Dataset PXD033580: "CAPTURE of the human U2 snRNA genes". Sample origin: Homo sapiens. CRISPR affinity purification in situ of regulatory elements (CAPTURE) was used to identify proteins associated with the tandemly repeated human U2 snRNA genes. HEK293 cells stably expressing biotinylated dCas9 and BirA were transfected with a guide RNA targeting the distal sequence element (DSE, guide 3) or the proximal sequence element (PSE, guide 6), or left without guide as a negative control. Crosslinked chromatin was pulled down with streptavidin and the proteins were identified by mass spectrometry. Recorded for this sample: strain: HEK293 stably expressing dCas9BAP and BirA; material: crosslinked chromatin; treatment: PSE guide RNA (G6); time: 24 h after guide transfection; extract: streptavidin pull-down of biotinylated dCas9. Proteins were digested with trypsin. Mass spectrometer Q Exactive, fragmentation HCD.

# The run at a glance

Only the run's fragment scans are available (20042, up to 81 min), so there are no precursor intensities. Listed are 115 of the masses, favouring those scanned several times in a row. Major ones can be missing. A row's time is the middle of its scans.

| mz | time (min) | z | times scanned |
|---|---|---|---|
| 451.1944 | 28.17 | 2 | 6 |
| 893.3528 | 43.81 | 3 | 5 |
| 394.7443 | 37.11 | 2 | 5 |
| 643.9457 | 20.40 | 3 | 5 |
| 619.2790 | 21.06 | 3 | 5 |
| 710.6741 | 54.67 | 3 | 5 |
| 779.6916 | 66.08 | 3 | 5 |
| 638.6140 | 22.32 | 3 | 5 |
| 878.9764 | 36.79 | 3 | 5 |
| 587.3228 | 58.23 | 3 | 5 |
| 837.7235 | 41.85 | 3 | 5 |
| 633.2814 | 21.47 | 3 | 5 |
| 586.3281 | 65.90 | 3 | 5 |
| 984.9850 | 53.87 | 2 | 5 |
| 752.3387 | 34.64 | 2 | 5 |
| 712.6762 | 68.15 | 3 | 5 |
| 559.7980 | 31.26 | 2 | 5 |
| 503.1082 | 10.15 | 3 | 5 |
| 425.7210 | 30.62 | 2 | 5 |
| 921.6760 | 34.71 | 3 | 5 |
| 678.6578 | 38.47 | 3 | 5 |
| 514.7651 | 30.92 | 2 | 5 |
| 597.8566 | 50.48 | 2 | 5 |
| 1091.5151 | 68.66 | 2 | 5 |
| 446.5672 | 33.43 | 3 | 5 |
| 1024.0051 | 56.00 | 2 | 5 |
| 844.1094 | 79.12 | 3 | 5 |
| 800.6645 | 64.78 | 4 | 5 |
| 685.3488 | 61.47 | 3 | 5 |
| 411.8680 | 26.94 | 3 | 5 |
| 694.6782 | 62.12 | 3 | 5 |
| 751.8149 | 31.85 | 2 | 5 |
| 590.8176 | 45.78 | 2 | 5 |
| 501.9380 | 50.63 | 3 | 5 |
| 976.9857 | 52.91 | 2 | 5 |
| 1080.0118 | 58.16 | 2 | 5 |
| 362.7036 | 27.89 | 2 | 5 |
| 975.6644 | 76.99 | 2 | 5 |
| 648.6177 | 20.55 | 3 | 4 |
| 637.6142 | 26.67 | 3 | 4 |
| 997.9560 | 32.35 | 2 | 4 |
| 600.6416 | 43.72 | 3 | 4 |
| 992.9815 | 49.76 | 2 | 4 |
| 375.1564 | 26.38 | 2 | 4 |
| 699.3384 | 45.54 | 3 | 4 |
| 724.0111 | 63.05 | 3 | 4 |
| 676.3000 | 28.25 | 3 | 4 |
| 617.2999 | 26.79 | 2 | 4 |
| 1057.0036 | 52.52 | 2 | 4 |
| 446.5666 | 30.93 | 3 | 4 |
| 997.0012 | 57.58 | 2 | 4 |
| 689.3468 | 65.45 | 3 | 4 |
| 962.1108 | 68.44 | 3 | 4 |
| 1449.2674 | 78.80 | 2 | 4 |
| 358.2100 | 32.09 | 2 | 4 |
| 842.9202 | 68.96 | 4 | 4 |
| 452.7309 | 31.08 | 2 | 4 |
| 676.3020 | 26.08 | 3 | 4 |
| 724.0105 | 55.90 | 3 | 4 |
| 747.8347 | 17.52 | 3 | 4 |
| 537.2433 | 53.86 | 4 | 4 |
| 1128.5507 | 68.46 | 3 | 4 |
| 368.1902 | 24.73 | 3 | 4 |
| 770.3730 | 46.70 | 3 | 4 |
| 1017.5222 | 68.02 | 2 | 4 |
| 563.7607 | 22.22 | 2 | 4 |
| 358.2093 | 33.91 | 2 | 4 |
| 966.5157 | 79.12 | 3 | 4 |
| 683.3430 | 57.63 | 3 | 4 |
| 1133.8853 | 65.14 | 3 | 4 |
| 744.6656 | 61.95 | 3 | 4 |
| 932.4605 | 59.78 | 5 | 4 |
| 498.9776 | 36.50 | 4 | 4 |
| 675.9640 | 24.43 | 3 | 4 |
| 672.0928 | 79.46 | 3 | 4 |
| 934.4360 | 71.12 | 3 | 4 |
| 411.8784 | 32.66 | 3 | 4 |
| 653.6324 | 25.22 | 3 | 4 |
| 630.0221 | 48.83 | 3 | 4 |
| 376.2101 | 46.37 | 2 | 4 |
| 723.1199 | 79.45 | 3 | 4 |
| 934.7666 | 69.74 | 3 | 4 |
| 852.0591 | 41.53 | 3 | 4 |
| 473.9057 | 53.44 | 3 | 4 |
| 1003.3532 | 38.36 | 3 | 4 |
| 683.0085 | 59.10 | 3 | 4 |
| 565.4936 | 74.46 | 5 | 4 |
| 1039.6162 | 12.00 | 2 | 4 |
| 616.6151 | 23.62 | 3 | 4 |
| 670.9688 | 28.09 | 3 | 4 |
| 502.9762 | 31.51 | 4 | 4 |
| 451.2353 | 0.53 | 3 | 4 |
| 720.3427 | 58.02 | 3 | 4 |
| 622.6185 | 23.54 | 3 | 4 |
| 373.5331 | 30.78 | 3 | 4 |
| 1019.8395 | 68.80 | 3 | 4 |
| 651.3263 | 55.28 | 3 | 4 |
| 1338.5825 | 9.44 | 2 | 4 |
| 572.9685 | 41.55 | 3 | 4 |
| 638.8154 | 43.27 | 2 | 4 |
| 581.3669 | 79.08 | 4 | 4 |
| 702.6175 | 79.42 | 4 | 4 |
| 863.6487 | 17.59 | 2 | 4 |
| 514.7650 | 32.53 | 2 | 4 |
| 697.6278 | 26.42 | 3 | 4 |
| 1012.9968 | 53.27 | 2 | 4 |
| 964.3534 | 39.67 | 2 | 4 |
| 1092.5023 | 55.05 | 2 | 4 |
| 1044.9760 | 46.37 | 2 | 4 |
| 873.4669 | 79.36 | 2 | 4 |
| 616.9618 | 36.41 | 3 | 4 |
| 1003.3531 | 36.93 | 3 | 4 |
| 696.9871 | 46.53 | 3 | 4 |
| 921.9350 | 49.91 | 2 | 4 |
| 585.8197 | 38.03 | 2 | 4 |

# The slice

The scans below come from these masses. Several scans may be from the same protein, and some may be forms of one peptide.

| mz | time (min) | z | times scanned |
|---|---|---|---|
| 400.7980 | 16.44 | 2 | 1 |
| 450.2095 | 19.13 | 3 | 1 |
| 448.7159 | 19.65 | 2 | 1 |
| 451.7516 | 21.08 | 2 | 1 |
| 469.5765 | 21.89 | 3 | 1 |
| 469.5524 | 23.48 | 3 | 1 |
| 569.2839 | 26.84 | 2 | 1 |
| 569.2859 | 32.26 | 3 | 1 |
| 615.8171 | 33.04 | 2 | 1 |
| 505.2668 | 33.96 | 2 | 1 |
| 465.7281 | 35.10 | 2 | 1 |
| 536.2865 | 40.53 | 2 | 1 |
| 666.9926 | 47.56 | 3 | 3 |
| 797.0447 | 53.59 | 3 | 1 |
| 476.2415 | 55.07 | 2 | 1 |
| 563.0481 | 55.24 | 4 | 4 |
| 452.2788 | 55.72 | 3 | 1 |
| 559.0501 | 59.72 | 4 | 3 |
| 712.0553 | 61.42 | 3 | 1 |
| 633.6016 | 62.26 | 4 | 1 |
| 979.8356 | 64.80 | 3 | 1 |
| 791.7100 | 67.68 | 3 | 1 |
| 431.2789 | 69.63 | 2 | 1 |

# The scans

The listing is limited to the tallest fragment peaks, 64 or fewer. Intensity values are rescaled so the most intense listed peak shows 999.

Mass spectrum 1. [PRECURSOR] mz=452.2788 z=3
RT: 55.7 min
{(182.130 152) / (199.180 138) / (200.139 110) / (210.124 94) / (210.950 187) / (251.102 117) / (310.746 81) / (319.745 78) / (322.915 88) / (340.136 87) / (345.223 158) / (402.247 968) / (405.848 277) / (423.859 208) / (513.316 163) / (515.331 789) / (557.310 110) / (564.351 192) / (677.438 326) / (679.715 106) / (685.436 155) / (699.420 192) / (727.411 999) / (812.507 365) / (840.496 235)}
Labelled peaks:
  345.223 y3
  402.247 y4
  515.331 y5
  557.310 b5
  685.436 y7
  699.420 a7
  727.411 b7
  840.496 b8
Top hit: IRGETLGIIGLGR
Certainty: 0.99
Lower-ranked matches: nothing close
From: C-terminal-binding protein 1 (CTBP1, Q13363)

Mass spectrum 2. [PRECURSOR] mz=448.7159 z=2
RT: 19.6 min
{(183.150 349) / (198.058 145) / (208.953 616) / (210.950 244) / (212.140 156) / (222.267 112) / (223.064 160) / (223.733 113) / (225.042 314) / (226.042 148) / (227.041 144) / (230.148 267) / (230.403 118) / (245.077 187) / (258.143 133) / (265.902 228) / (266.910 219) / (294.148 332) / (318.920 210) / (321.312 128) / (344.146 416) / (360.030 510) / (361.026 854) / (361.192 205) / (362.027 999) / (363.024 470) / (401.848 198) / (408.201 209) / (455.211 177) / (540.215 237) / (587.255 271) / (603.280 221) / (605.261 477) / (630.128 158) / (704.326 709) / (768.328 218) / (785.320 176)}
Labelled peaks:
  230.148 y2-CH4SO
  294.148 y2
  361.192 y3-CH4SO
  455.211 b4-NH3
  540.215 y4
  603.280 b5
  605.261 y5-CH4SO
  704.326 y6-CH4SO
  768.328 y6
Top hit: KVEDMM[Oxidation]K
Certainty: 0.60
Lower-ranked matches: something unlisted (confidence 0.40)
From: Elongation factor 2 (EEF2, P13639), if the peptide is right

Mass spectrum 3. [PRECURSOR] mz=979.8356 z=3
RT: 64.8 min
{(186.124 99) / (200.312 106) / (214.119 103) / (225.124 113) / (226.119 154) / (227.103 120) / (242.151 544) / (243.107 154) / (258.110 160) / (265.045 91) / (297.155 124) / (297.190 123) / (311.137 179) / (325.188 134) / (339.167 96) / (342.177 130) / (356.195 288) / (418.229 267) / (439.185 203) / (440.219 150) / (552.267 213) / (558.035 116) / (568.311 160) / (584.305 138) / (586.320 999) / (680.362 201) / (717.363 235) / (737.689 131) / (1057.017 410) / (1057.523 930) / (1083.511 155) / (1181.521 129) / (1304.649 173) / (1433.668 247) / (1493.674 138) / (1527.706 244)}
Labelled peaks:
  186.124 int NV-CO
  214.119 int NV
  225.124 b2-NH3
  226.119 int PAG
  242.151 b2
  243.107 int QN
  258.110 int EQ
  325.188 int PAGV
  339.167 b3-NH3
  342.177 int QNV
  356.195 b3
  418.229 y4
  439.185 int PPDE
  552.267 int PPDEI
  568.311 y6-H2O
  584.305 b5
  586.320 y6
  680.362 int PPDEIK
  717.363 y7
  1057.017 y19^2
  1057.523 y19^2 isotope
  1304.649 y12
  1433.668 y13
Top hit: LQNVEQLPPDEIKELC[Carbamidomethyl]QSVMPAGVDK
Certainty: 0.90
Lower-ranked matches: nothing close
From: Nuclear pore complex protein Nup205 (NUP205, Q92621)

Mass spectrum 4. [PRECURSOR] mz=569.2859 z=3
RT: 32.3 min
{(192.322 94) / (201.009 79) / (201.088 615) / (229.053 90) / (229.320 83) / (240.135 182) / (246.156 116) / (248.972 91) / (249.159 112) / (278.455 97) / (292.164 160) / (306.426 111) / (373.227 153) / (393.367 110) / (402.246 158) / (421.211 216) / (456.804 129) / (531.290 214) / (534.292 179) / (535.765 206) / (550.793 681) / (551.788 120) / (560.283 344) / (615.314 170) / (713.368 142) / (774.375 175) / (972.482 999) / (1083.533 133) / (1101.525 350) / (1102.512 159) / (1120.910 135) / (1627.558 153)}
Labelled peaks:
  201.088 b2
  402.246 y3
  421.211 int YKE
  531.290 y4
  534.292 int ELYK
  615.314 y10^2
  774.375 y6
  972.482 y8
  1101.525 y9
Top hit: AELYKEPTNEELNR
Certainty: 0.99
Lower-ranked matches: nothing close
From: Nucleolar protein 6 (NOL6, Q9H6R4)

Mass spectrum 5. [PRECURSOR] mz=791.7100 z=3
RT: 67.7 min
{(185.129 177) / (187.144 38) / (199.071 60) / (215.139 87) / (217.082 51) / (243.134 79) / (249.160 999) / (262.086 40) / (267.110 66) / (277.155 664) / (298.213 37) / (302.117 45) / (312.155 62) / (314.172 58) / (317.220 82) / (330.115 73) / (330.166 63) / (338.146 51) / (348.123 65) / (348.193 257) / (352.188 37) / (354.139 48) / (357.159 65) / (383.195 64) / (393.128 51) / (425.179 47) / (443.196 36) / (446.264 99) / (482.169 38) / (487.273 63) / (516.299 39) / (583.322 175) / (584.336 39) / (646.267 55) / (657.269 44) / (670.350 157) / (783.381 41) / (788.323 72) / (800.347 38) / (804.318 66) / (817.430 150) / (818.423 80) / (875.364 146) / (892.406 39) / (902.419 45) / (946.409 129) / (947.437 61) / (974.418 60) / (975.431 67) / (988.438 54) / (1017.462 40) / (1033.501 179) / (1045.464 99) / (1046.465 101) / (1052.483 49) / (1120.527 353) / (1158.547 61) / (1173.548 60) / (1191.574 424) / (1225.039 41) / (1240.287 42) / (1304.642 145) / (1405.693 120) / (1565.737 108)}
Labelled peaks:
  185.129 int LA
  187.144 int TL-CO
  199.071 int ES-H2O
  215.139 int TL
  217.082 int ES
  243.134 int LE
  249.160 a2
  262.086 int C[Carbamidomethyl]T
  267.110 int HE
  277.155 b2
  298.213 int LAL
  312.155 int LES-H2O
  314.172 int ALE
  317.220 y3
  330.115 int ESM-H2O
  330.166 int LES
  338.146 int HEA
  348.123 int ESM
  348.193 b3
  354.139 int SHE
  393.128 int MC[Carbamidomethyl]T
  425.179 int SHEA
  446.264 y4
  583.322 y5
  670.350 y6
  783.381 y14^2
  817.430 y7
  892.406 y16^2
  1033.501 y9
  1120.527 y10
  1173.548 y11-H2O
  1191.574 y11
  1304.642 y12
  1405.693 y13
  1565.737 y14
Top hit: YLALESMC[Carbamidomethyl]TLASSEFSHEAVK
Certainty: 0.99
Lower-ranked matches: nothing close
From: AP-2 complex subunit alpha-1 (AP2A1, O95782) (or a close relative)

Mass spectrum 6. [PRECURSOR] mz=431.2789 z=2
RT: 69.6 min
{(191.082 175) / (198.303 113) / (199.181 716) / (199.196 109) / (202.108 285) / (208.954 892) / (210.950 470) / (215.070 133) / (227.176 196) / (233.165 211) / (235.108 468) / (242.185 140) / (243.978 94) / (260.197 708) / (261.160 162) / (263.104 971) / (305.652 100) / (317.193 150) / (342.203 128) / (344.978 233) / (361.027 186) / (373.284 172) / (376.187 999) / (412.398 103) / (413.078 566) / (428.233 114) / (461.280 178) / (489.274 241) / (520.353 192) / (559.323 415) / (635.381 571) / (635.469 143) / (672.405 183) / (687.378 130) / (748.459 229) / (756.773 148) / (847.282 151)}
Labelled peaks:
  199.181 a2
  227.176 b2
  260.197 y2
  342.203 b3
  373.284 y3
  376.187 int LDF
  461.280 a4
  489.274 b4
  520.353 y4
  635.381 y5
  748.459 y6
Top hit: LLDFILK
Certainty: 0.99
Lower-ranked matches: nothing close
From: Nuclear pore complex protein Nup205 (NUP205, Q92621) (or a close relative)

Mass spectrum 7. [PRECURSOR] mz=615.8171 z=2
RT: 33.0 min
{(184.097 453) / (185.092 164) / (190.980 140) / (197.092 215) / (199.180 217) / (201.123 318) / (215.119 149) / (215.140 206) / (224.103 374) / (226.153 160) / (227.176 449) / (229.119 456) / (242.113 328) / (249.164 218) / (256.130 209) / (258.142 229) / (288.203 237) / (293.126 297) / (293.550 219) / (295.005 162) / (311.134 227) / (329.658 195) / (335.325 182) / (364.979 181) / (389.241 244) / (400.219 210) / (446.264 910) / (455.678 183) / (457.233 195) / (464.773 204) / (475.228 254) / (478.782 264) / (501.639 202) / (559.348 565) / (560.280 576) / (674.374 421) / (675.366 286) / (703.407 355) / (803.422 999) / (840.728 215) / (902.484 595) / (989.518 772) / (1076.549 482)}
Labelled peaks:
  185.092 int PS
  201.123 y2-NH3
  224.103 b3-H2O
  229.119 int VE
  242.113 b3
  311.134 b4-H2O
  446.264 y3
  457.233 int DIK[Succinyl]
  559.348 y4
  674.374 y5
  803.422 y6
  902.484 y7
  989.518 y8
  1076.549 y9
Top hit: GPSSVEDIK[Succinyl]AK
Certainty: 0.85
Lower-ranked matches: something unlisted (confidence 0.15)
From: Nucleophosmin (NPM1, P06748)

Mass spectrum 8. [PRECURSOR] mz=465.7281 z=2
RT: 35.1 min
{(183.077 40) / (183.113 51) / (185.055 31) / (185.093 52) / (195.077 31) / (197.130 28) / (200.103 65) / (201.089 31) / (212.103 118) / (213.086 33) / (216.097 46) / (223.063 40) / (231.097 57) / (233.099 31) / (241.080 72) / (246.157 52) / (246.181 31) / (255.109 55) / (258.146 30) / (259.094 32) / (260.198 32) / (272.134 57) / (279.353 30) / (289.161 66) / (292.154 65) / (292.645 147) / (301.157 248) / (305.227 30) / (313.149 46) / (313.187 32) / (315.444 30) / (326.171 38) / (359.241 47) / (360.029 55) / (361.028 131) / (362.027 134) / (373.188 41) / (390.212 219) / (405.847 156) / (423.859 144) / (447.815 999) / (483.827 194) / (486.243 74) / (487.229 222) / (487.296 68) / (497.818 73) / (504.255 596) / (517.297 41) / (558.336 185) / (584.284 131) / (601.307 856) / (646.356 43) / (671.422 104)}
Labelled peaks:
  183.077 b2
  212.103 int PN
  216.097 int NT
  272.134 y2-NH3
  289.161 y2
  292.154 y5-H2O^2
  292.645 y5-NH3^2
  301.157 y5^2
  313.149 int PNT
  373.188 y3-NH3
  390.212 y3
  486.243 y4-H2O
  487.229 y4-NH3
  504.255 y4
  584.284 y5-NH3
  601.307 y5
Top hit: [Gln->pyro-Glu]-QAFPNTNR
Certainty: 0.99
Lower-ranked matches: nothing close
From: Elongation factor 1-gamma (EEF1G, P26641)

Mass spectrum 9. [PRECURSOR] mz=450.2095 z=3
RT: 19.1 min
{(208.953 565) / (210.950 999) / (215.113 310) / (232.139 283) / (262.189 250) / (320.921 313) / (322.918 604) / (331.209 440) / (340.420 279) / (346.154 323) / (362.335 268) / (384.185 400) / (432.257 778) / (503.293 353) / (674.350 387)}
Labelled peaks:
  215.113 y2-NH3
  232.139 y2
  331.209 y3
  432.257 y4
  503.293 y5
Top hit: M[Oxidation]AAHTM[Oxidation]GNATVGR
Certainty: 0.90
Lower-ranked matches: nothing close
From: Lamina-associated polypeptide 2, isoform alpha (TMPO, P42166)

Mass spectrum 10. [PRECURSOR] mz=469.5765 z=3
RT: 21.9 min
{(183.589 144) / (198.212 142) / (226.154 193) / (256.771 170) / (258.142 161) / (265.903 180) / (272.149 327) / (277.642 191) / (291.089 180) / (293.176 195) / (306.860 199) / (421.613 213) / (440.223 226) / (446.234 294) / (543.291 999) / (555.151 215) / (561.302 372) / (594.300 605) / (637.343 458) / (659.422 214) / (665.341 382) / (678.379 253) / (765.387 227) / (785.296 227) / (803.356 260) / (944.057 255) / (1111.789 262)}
Labelled peaks:
  183.589 b3-NH3^2
  272.149 y5^2
  440.223 b4
  446.234 y4
  543.291 y5
  594.300 b6
  637.343 a7
  665.341 b7
Top hit: RPEGPGAQAPSSPR
Certainty: 0.90
Lower-ranked matches: nothing close
From: Alpha-taxilin (TXLNA, P40222)

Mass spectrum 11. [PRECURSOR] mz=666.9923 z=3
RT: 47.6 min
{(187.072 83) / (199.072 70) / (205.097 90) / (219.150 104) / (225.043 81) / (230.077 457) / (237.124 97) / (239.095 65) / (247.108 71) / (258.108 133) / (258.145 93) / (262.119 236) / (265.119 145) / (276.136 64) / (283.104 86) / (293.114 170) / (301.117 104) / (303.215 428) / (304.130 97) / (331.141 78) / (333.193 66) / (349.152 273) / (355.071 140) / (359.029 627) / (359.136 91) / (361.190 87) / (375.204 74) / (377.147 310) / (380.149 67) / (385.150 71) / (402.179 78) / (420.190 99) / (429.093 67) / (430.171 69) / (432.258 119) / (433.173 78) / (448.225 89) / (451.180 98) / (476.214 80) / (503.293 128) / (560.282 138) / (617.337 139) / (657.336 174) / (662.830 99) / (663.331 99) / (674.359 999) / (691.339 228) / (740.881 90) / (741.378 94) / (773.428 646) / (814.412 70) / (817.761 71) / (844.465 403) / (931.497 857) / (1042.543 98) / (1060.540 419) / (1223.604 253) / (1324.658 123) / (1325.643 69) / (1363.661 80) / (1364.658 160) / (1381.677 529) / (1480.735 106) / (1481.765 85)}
Labelled peaks:
  258.145 b5^2
  662.830 y11^2
  663.331 y11^2 isotope
  1060.540 y9
  1223.604 y10
  1324.658 y11
Top hit: KDSIAC[Carbamidomethyl]TYSNKNDVDLR
Certainty: 0.90
Lower-ranked matches: nothing close
From: BCLAF1 and THRAP3 family member 3 (BCLAF3, A2AJT9)

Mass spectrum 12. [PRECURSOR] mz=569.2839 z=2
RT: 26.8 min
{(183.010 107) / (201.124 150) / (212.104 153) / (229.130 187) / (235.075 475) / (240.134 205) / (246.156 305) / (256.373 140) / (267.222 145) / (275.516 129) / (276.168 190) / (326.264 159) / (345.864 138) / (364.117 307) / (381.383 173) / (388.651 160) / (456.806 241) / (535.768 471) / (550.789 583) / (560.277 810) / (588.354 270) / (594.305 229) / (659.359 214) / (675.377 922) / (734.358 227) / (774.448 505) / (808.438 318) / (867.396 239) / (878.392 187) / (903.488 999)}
Labelled peaks:
  229.130 y2-NH3
  235.075 b2
  246.156 y2
  364.117 b3
  560.277 precursor-H2O^2
  588.354 y5
  675.377 y6
  774.448 y7
  903.488 y8
Top hit: SM[Oxidation]EVSTQLAR
Certainty: 0.99
Lower-ranked matches: nothing close
From: Structural maintenance of chromosomes protein 3 (SMC3, Q9UQE7)

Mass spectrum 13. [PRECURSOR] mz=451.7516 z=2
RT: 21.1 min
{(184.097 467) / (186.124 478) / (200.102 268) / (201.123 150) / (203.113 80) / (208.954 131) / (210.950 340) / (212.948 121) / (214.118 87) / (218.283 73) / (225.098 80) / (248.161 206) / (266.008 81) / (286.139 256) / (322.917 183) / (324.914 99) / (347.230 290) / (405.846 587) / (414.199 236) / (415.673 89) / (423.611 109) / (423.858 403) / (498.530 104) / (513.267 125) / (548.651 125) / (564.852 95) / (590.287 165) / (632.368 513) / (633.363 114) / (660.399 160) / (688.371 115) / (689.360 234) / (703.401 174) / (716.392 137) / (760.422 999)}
Labelled peaks:
  200.102 b3
  248.161 y2
  347.230 y3
  414.199 int GAGK[Succinyl]
  632.368 y5
  703.401 y6
  760.422 y7
Top hit: AAGAGK[Succinyl]VTK
Certainty: 0.90
Lower-ranked matches: nothing close
From: Elongation factor 1-alpha 1 (EEF1A1, P68104) (or a close relative)

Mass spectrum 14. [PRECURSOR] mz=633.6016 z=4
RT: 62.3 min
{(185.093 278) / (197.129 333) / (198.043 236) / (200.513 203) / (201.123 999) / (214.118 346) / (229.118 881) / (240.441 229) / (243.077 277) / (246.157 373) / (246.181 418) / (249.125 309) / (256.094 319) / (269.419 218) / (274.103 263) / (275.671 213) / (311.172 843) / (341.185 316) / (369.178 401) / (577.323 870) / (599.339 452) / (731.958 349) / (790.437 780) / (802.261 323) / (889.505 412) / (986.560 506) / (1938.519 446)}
Labelled peaks:
  197.129 int PV
  201.123 a2
  214.118 int VN
  229.118 b2
  246.181 y2
  249.125 int TF
  311.172 int PVN
  369.178 b4-H2O
  577.323 y5
  599.339 b6
  790.437 y7
  889.505 y8
  986.560 y9
Top hit: VETGVLKPGM[Oxidation]VVTFAPVNVTTEVK
Certainty: 0.90
Lower-ranked matches: nothing close
From: Elongation factor 1-alpha 1 (EEF1A1, P68104) (or a close relative)

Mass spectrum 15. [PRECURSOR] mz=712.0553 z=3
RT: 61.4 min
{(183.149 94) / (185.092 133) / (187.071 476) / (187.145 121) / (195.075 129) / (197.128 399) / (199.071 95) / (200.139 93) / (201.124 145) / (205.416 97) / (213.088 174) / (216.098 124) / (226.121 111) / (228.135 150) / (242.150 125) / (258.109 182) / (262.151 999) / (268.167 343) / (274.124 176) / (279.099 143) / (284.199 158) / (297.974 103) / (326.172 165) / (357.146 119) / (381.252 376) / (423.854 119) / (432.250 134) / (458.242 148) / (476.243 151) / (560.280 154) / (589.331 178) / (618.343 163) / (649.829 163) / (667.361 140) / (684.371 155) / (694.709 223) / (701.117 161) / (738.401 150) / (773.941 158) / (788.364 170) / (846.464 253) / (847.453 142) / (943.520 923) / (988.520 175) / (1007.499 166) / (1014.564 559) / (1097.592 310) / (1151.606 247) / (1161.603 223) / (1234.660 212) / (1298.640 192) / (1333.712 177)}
Labelled peaks:
  187.071 b2
  258.109 b3
  262.151 y2
  268.167 int APV
  284.199 int VAL
  381.252 int PVAL
  458.242 y4-H2O
  476.243 y4
  589.331 y5
  649.829 y12^2
  846.464 y8
  943.520 y9
  1014.564 y10
  1097.592 y11-CH4SO
  1161.603 y11
  1234.660 y12-CH4SO
  1298.640 y12
Top hit: ADAPVALVVHM[Oxidation]APASVLVDSR
Certainty: 0.99
Lower-ranked matches: nothing close
From: Zinc phosphodiesterase ELAC protein 2 (ELAC2, Q9BQ52)

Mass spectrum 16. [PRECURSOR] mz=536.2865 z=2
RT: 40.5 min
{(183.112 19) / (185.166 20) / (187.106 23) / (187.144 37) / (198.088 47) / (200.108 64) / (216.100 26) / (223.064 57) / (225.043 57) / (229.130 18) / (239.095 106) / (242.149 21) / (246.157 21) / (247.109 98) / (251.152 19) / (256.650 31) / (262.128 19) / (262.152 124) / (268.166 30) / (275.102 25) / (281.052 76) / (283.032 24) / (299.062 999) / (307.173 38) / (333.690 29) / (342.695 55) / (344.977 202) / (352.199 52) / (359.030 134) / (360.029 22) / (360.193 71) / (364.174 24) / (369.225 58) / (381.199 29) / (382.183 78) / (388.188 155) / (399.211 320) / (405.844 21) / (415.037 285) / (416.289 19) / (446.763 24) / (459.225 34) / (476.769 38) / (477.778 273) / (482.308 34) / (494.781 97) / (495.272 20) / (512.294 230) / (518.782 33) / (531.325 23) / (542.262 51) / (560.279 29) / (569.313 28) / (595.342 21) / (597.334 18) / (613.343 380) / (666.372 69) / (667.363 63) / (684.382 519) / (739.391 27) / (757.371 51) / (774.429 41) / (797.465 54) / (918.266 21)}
Labelled peaks:
  247.109 a2
  251.152 int IH
  256.650 y4^2
  262.152 y2
  275.102 b2
  307.173 y5^2
  333.690 y6-H2O^2
  342.695 y6^2
  352.199 int TIH
  360.193 a3
  381.199 y3-H2O
  382.183 y3-NH3
  388.188 b3
  399.211 y3
  459.225 b4
  495.272 y4-NH3
  512.294 y4
  542.262 b5-H2O
  560.279 b5
  613.343 y5
  666.372 y6-H2O
  684.382 y6
  797.465 y7
Top hit: [Gln->pyro-Glu]-QYIATIHSR
Certainty: 0.99
Lower-ranked matches: nothing close
From: Nuclear pore complex protein Nup205 (NUP205, Q92621)

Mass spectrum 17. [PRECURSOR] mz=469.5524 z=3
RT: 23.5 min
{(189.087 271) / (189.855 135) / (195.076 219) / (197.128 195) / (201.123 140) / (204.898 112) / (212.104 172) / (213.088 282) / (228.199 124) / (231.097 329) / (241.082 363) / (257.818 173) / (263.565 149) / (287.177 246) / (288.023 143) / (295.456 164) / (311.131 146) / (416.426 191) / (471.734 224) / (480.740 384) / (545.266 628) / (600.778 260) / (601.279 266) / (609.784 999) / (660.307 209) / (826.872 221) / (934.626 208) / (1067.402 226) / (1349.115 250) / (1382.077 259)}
Labelled peaks:
  189.087 b2
  213.088 int TE-H2O
  231.097 int TE
  287.177 y4^2
  471.734 y7-H2O^2
  480.740 y7^2
  545.266 y8^2
  600.778 y9-H2O^2
  601.279 y9-H2O^2 isotope
  609.784 y9^2
  660.307 y10^2
Top hit: STEEEEERLER
Certainty: 0.99
Lower-ranked matches: nothing close
From: Carnosine N-methyltransferase (CARNMT1, Q8N4J0)

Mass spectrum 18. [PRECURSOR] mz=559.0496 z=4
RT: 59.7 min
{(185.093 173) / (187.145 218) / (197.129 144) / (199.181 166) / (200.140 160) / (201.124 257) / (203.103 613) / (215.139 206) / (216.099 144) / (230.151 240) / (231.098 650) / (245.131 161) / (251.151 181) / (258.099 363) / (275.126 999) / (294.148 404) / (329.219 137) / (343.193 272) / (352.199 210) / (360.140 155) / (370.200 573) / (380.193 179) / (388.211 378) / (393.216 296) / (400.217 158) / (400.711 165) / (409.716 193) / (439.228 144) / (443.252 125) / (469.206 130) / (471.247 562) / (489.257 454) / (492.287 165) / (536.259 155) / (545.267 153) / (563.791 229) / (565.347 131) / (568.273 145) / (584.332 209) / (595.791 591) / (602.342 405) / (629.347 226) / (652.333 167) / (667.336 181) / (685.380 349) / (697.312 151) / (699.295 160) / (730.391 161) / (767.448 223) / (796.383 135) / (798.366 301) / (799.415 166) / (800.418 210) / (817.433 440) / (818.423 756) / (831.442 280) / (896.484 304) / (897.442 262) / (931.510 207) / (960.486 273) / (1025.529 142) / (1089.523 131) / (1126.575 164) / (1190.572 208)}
Labelled peaks:
  185.093 int TT-H2O
  187.145 int IT-CO
  197.129 int IT-H2O
  203.103 int TT
  215.139 int IT
  216.099 int TN
  230.151 y2-CH4SO
  231.098 int TE
  245.131 b4^2
  251.151 int HI
  275.126 b2
  294.148 y2
  329.219 y3-CH4SO
  343.193 b6-H2O^2
  352.199 b6^2
  360.140 int TEE
  370.200 b3-H2O
  388.211 b3
  393.216 y3
  400.217 b7-H2O^2
  400.711 b7-NH3^2
  439.228 int TTHV
  469.206 int ETTH
  471.247 b4-H2O
  489.257 b4
  492.287 y4
  536.259 y9-H2O^2
  545.267 y9^2
  563.791 y10-CH4SO^2
  565.347 y5-CH4SO
  584.332 b5-H2O
  595.791 y10^2
  602.342 b5
  629.347 y5
  652.333 y11^2
  685.380 b6-H2O
  730.391 y6
  799.415 b7-H2O
  817.433 b7
  831.442 y7
  896.484 y8-CH4SO
  960.486 y8
  1025.529 y9-CH4SO
  1089.523 y9
  1126.575 y10-CH4SO
  1190.572 y10
Top hit: HHITLTNLITEETTHVVM[Oxidation]K
Certainty: 0.99
Lower-ranked matches: nothing close
From: Breast cancer type 1 susceptibility protein (BRCA1, P38398)

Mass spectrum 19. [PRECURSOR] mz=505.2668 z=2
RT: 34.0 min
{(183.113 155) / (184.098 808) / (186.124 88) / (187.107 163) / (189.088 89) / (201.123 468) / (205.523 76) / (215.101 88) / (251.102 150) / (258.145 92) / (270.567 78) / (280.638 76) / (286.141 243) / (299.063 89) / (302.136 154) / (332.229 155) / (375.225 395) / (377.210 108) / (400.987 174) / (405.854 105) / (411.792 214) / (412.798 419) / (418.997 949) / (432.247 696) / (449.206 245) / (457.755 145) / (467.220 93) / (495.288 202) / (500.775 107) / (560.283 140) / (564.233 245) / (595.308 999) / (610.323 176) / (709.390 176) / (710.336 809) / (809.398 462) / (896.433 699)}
Labelled peaks:
  183.113 b2-H2O
  187.107 int SV
  201.123 b2
  215.101 int VD
  258.145 int GK[Succinyl]-CO
  286.141 int GK[Succinyl]
  302.136 int SVD
  375.225 y2
  432.247 y3
  449.206 int YGK[Succinyl]
  564.233 int DYGK[Succinyl]
  595.308 y4
  710.336 y5
  809.398 y6
  896.433 y7
Top hit: LSVDYGK[Succinyl]K
Certainty: 0.75
Lower-ranked matches: LSVDYGKK[Succinyl] (confidence 0.15)
From: Tubulin alpha-1A chain (TUBA1A, Q71U36) (or a close relative)

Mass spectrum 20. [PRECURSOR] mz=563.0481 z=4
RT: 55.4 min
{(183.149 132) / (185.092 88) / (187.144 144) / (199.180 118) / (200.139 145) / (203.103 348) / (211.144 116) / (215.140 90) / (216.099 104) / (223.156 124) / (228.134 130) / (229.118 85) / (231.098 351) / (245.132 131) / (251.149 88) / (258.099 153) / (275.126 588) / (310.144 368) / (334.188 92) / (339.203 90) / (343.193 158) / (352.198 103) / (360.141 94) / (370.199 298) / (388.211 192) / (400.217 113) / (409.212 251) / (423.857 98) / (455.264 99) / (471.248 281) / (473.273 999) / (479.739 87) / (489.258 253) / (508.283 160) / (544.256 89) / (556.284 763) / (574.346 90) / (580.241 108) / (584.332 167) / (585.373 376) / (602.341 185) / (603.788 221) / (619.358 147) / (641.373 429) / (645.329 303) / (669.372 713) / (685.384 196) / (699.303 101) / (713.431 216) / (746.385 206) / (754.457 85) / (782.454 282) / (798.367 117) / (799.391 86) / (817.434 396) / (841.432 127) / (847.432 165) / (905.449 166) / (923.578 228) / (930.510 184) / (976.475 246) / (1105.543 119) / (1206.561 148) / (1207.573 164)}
Compared with scan 18, this peptide measures about 15.99 Da heavier. The peaks in common include scan 18's b2, b3, b4, b4^2, b5, b6^2 and b7. Shifted by that mass: that scan's y2 to 310.144, y3 to 409.212, y4 to 508.283, y5 to 645.329, y6 to 746.385.
Labelled peaks:
  185.092 int TT-H2O
  187.144 int IT-CO
  200.139 int NL-CO
  203.103 int TT
  215.140 int IT
  216.099 int TN
  223.156 int HI-CO
  228.134 int NL
  231.098 int TE
  245.132 b4^2
  251.149 int HI
  275.126 b2
  310.144 y2
  343.193 b6-H2O^2
  352.198 b6^2
  360.141 int TEE
  370.199 b3-H2O
  388.211 b3
  400.217 b7-H2O^2
  409.212 y3
  471.248 b4-H2O
  479.739 y8-H2O^2
  489.258 b4
  508.283 y4
  544.256 y9-H2O^2
  574.346 a5
  584.332 b5-H2O
  602.341 b5
  603.788 y10^2
  645.329 y5
  685.384 b6-H2O
  746.385 y6
  817.434 b7
  847.432 y7
  930.510 b8
  976.475 y8
  1206.561 y10
  1207.573 y10 isotope
Top hit: HHITLTNLITEETTHVVM[Dioxidation]K
Certainty: 0.90
Lower-ranked matches: nothing close
From: Breast cancer type 1 susceptibility protein (BRCA1, P38398)

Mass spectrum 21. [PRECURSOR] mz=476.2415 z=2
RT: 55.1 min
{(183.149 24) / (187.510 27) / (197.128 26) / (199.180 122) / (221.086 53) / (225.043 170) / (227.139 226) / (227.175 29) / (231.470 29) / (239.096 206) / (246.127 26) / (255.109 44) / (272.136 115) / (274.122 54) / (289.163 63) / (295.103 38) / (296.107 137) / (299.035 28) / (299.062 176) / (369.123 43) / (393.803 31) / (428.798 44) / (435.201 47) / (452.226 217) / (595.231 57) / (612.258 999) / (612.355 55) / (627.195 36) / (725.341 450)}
Labelled peaks:
  199.180 int LL-CO
  227.139 b2
  227.175 int LL
  246.127 int LC[Carbamidomethyl]-CO
  272.136 y2-NH3
  274.122 int LC[Carbamidomethyl]
  289.163 y2
  435.201 y3-NH3
  452.226 y3
  595.231 y4-NH3
  612.258 y4
  725.341 y5
Top hit: [Acetyl]-ALLC[Carbamidomethyl]YNR
Certainty: 0.99
Lower-ranked matches: nothing close
From: Cysteine and histidine-rich domain-containing protein 1 (CHORDC1, Q9UHD1)

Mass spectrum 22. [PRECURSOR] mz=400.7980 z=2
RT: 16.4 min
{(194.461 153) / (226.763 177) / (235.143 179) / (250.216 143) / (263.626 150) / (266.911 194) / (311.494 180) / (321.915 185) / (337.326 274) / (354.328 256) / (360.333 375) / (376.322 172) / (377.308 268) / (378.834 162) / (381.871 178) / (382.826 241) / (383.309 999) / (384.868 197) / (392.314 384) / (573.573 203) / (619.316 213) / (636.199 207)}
Labelled peaks: none
Top hit: unassigned

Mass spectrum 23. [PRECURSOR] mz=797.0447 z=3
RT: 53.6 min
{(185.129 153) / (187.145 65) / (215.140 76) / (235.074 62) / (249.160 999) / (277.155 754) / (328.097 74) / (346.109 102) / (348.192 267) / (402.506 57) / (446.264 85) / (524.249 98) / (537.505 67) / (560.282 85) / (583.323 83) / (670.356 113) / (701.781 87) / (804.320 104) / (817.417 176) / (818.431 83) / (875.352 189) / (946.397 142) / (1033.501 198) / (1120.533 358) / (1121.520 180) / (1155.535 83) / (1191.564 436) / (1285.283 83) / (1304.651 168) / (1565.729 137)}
Relative to scan 5, this peptide measures about 16.00 Da heavier. Recurring here: that scan's y5, y6, y7, y9, y10, y11, y12 and y14.
Labelled peaks:
  185.129 int LA
  187.145 int TL-CO
  215.140 int TL
  235.074 int SM[Oxidation]
  249.160 a2
  277.155 b2
  348.192 b3
  446.264 y4
  583.323 y5
  670.356 y6
  817.417 y7
  1033.501 y9
  1120.533 y10
  1191.564 y11
  1304.651 y12
  1565.729 y14
Top hit: YLALESM[Oxidation]C[Carbamidomethyl]TLASSEFSHEAVK
Certainty: 0.99
Lower-ranked matches: nothing close
From: AP-2 complex subunit alpha-1 (AP2A1, O95782) (or a close relative)

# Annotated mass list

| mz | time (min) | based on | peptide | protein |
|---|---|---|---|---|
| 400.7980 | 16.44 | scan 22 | not assigned | - |
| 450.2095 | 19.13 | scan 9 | M[Oxidation]AAHTM[Oxidation]GNATVGR | TMPO |
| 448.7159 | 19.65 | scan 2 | KVEDMM[Oxidation]K (uncertain) | EEF2, if the peptide is right |
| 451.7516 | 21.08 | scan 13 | AAGAGK[Succinyl]VTK | EEF1A1 (or a close relative) |
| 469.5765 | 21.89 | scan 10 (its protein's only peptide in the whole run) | RPEGPGAQAPSSPR | TXLNA (rests on one peptide) |
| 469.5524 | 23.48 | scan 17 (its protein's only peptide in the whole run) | STEEEEERLER | CARNMT1 (rests on one peptide) |
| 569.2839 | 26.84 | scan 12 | SM[Oxidation]EVSTQLAR | SMC3 |
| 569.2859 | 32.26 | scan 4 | AELYKEPTNEELNR | NOL6 |
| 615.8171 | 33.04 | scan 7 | GPSSVEDIK[Succinyl]AK | NPM1 |
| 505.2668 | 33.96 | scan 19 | LSVDYGK[Succinyl]K (site uncertain) | TUBA1A (or a close relative) |
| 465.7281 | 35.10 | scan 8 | [Gln->pyro-Glu]-QAFPNTNR | EEF1G |
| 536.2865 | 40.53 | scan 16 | [Gln->pyro-Glu]-QYIATIHSR | NUP205 |
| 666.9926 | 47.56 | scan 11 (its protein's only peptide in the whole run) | KDSIAC[Carbamidomethyl]TYSNKNDVDLR | BCLAF3 (rests on one peptide) |
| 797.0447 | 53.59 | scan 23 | YLALESM[Oxidation]C[Carbamidomethyl]TLASSEFSHEAVK | AP2A1 (or a close relative) |
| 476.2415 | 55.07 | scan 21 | [Acetyl]-ALLC[Carbamidomethyl]YNR | CHORDC1 |
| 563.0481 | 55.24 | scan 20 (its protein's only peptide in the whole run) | HHITLTNLITEETTHVVM[Dioxidation]K | BRCA1 (rests on one peptide) |
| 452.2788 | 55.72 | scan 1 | IRGETLGIIGLGR | CTBP1 |
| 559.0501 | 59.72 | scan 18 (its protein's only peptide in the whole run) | HHITLTNLITEETTHVVM[Oxidation]K | BRCA1 (rests on one peptide) |
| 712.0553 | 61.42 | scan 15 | ADAPVALVVHM[Oxidation]APASVLVDSR | ELAC2 |
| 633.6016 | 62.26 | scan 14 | VETGVLKPGM[Oxidation]VVTFAPVNVTTEVK | EEF1A1 (or a close relative) |
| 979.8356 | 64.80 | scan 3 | LQNVEQLPPDEIKELC[Carbamidomethyl]QSVMPAGVDK | NUP205 |
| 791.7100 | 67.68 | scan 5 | YLALESMC[Carbamidomethyl]TLASSEFSHEAVK | AP2A1 (or a close relative) |
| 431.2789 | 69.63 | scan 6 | LLDFILK | NUP205 (or a close relative) |

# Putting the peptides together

- Scans 3, 6 and 16: 3 peptides of Nuclear pore complex protein Nup205 (NUP205, Q92621). These scans cover residues 305-313, 1403-1409 and 1840-1865 of its 2012 residues. 1 of the peptides could also come from a close relative.
- Scans 13 and 14: 2 peptides of Elongation factor 1-alpha 1 (EEF1A1, P68104). These scans cover residues 267-290 and 445-453 of its 462 residues. Each could also come from a close relative.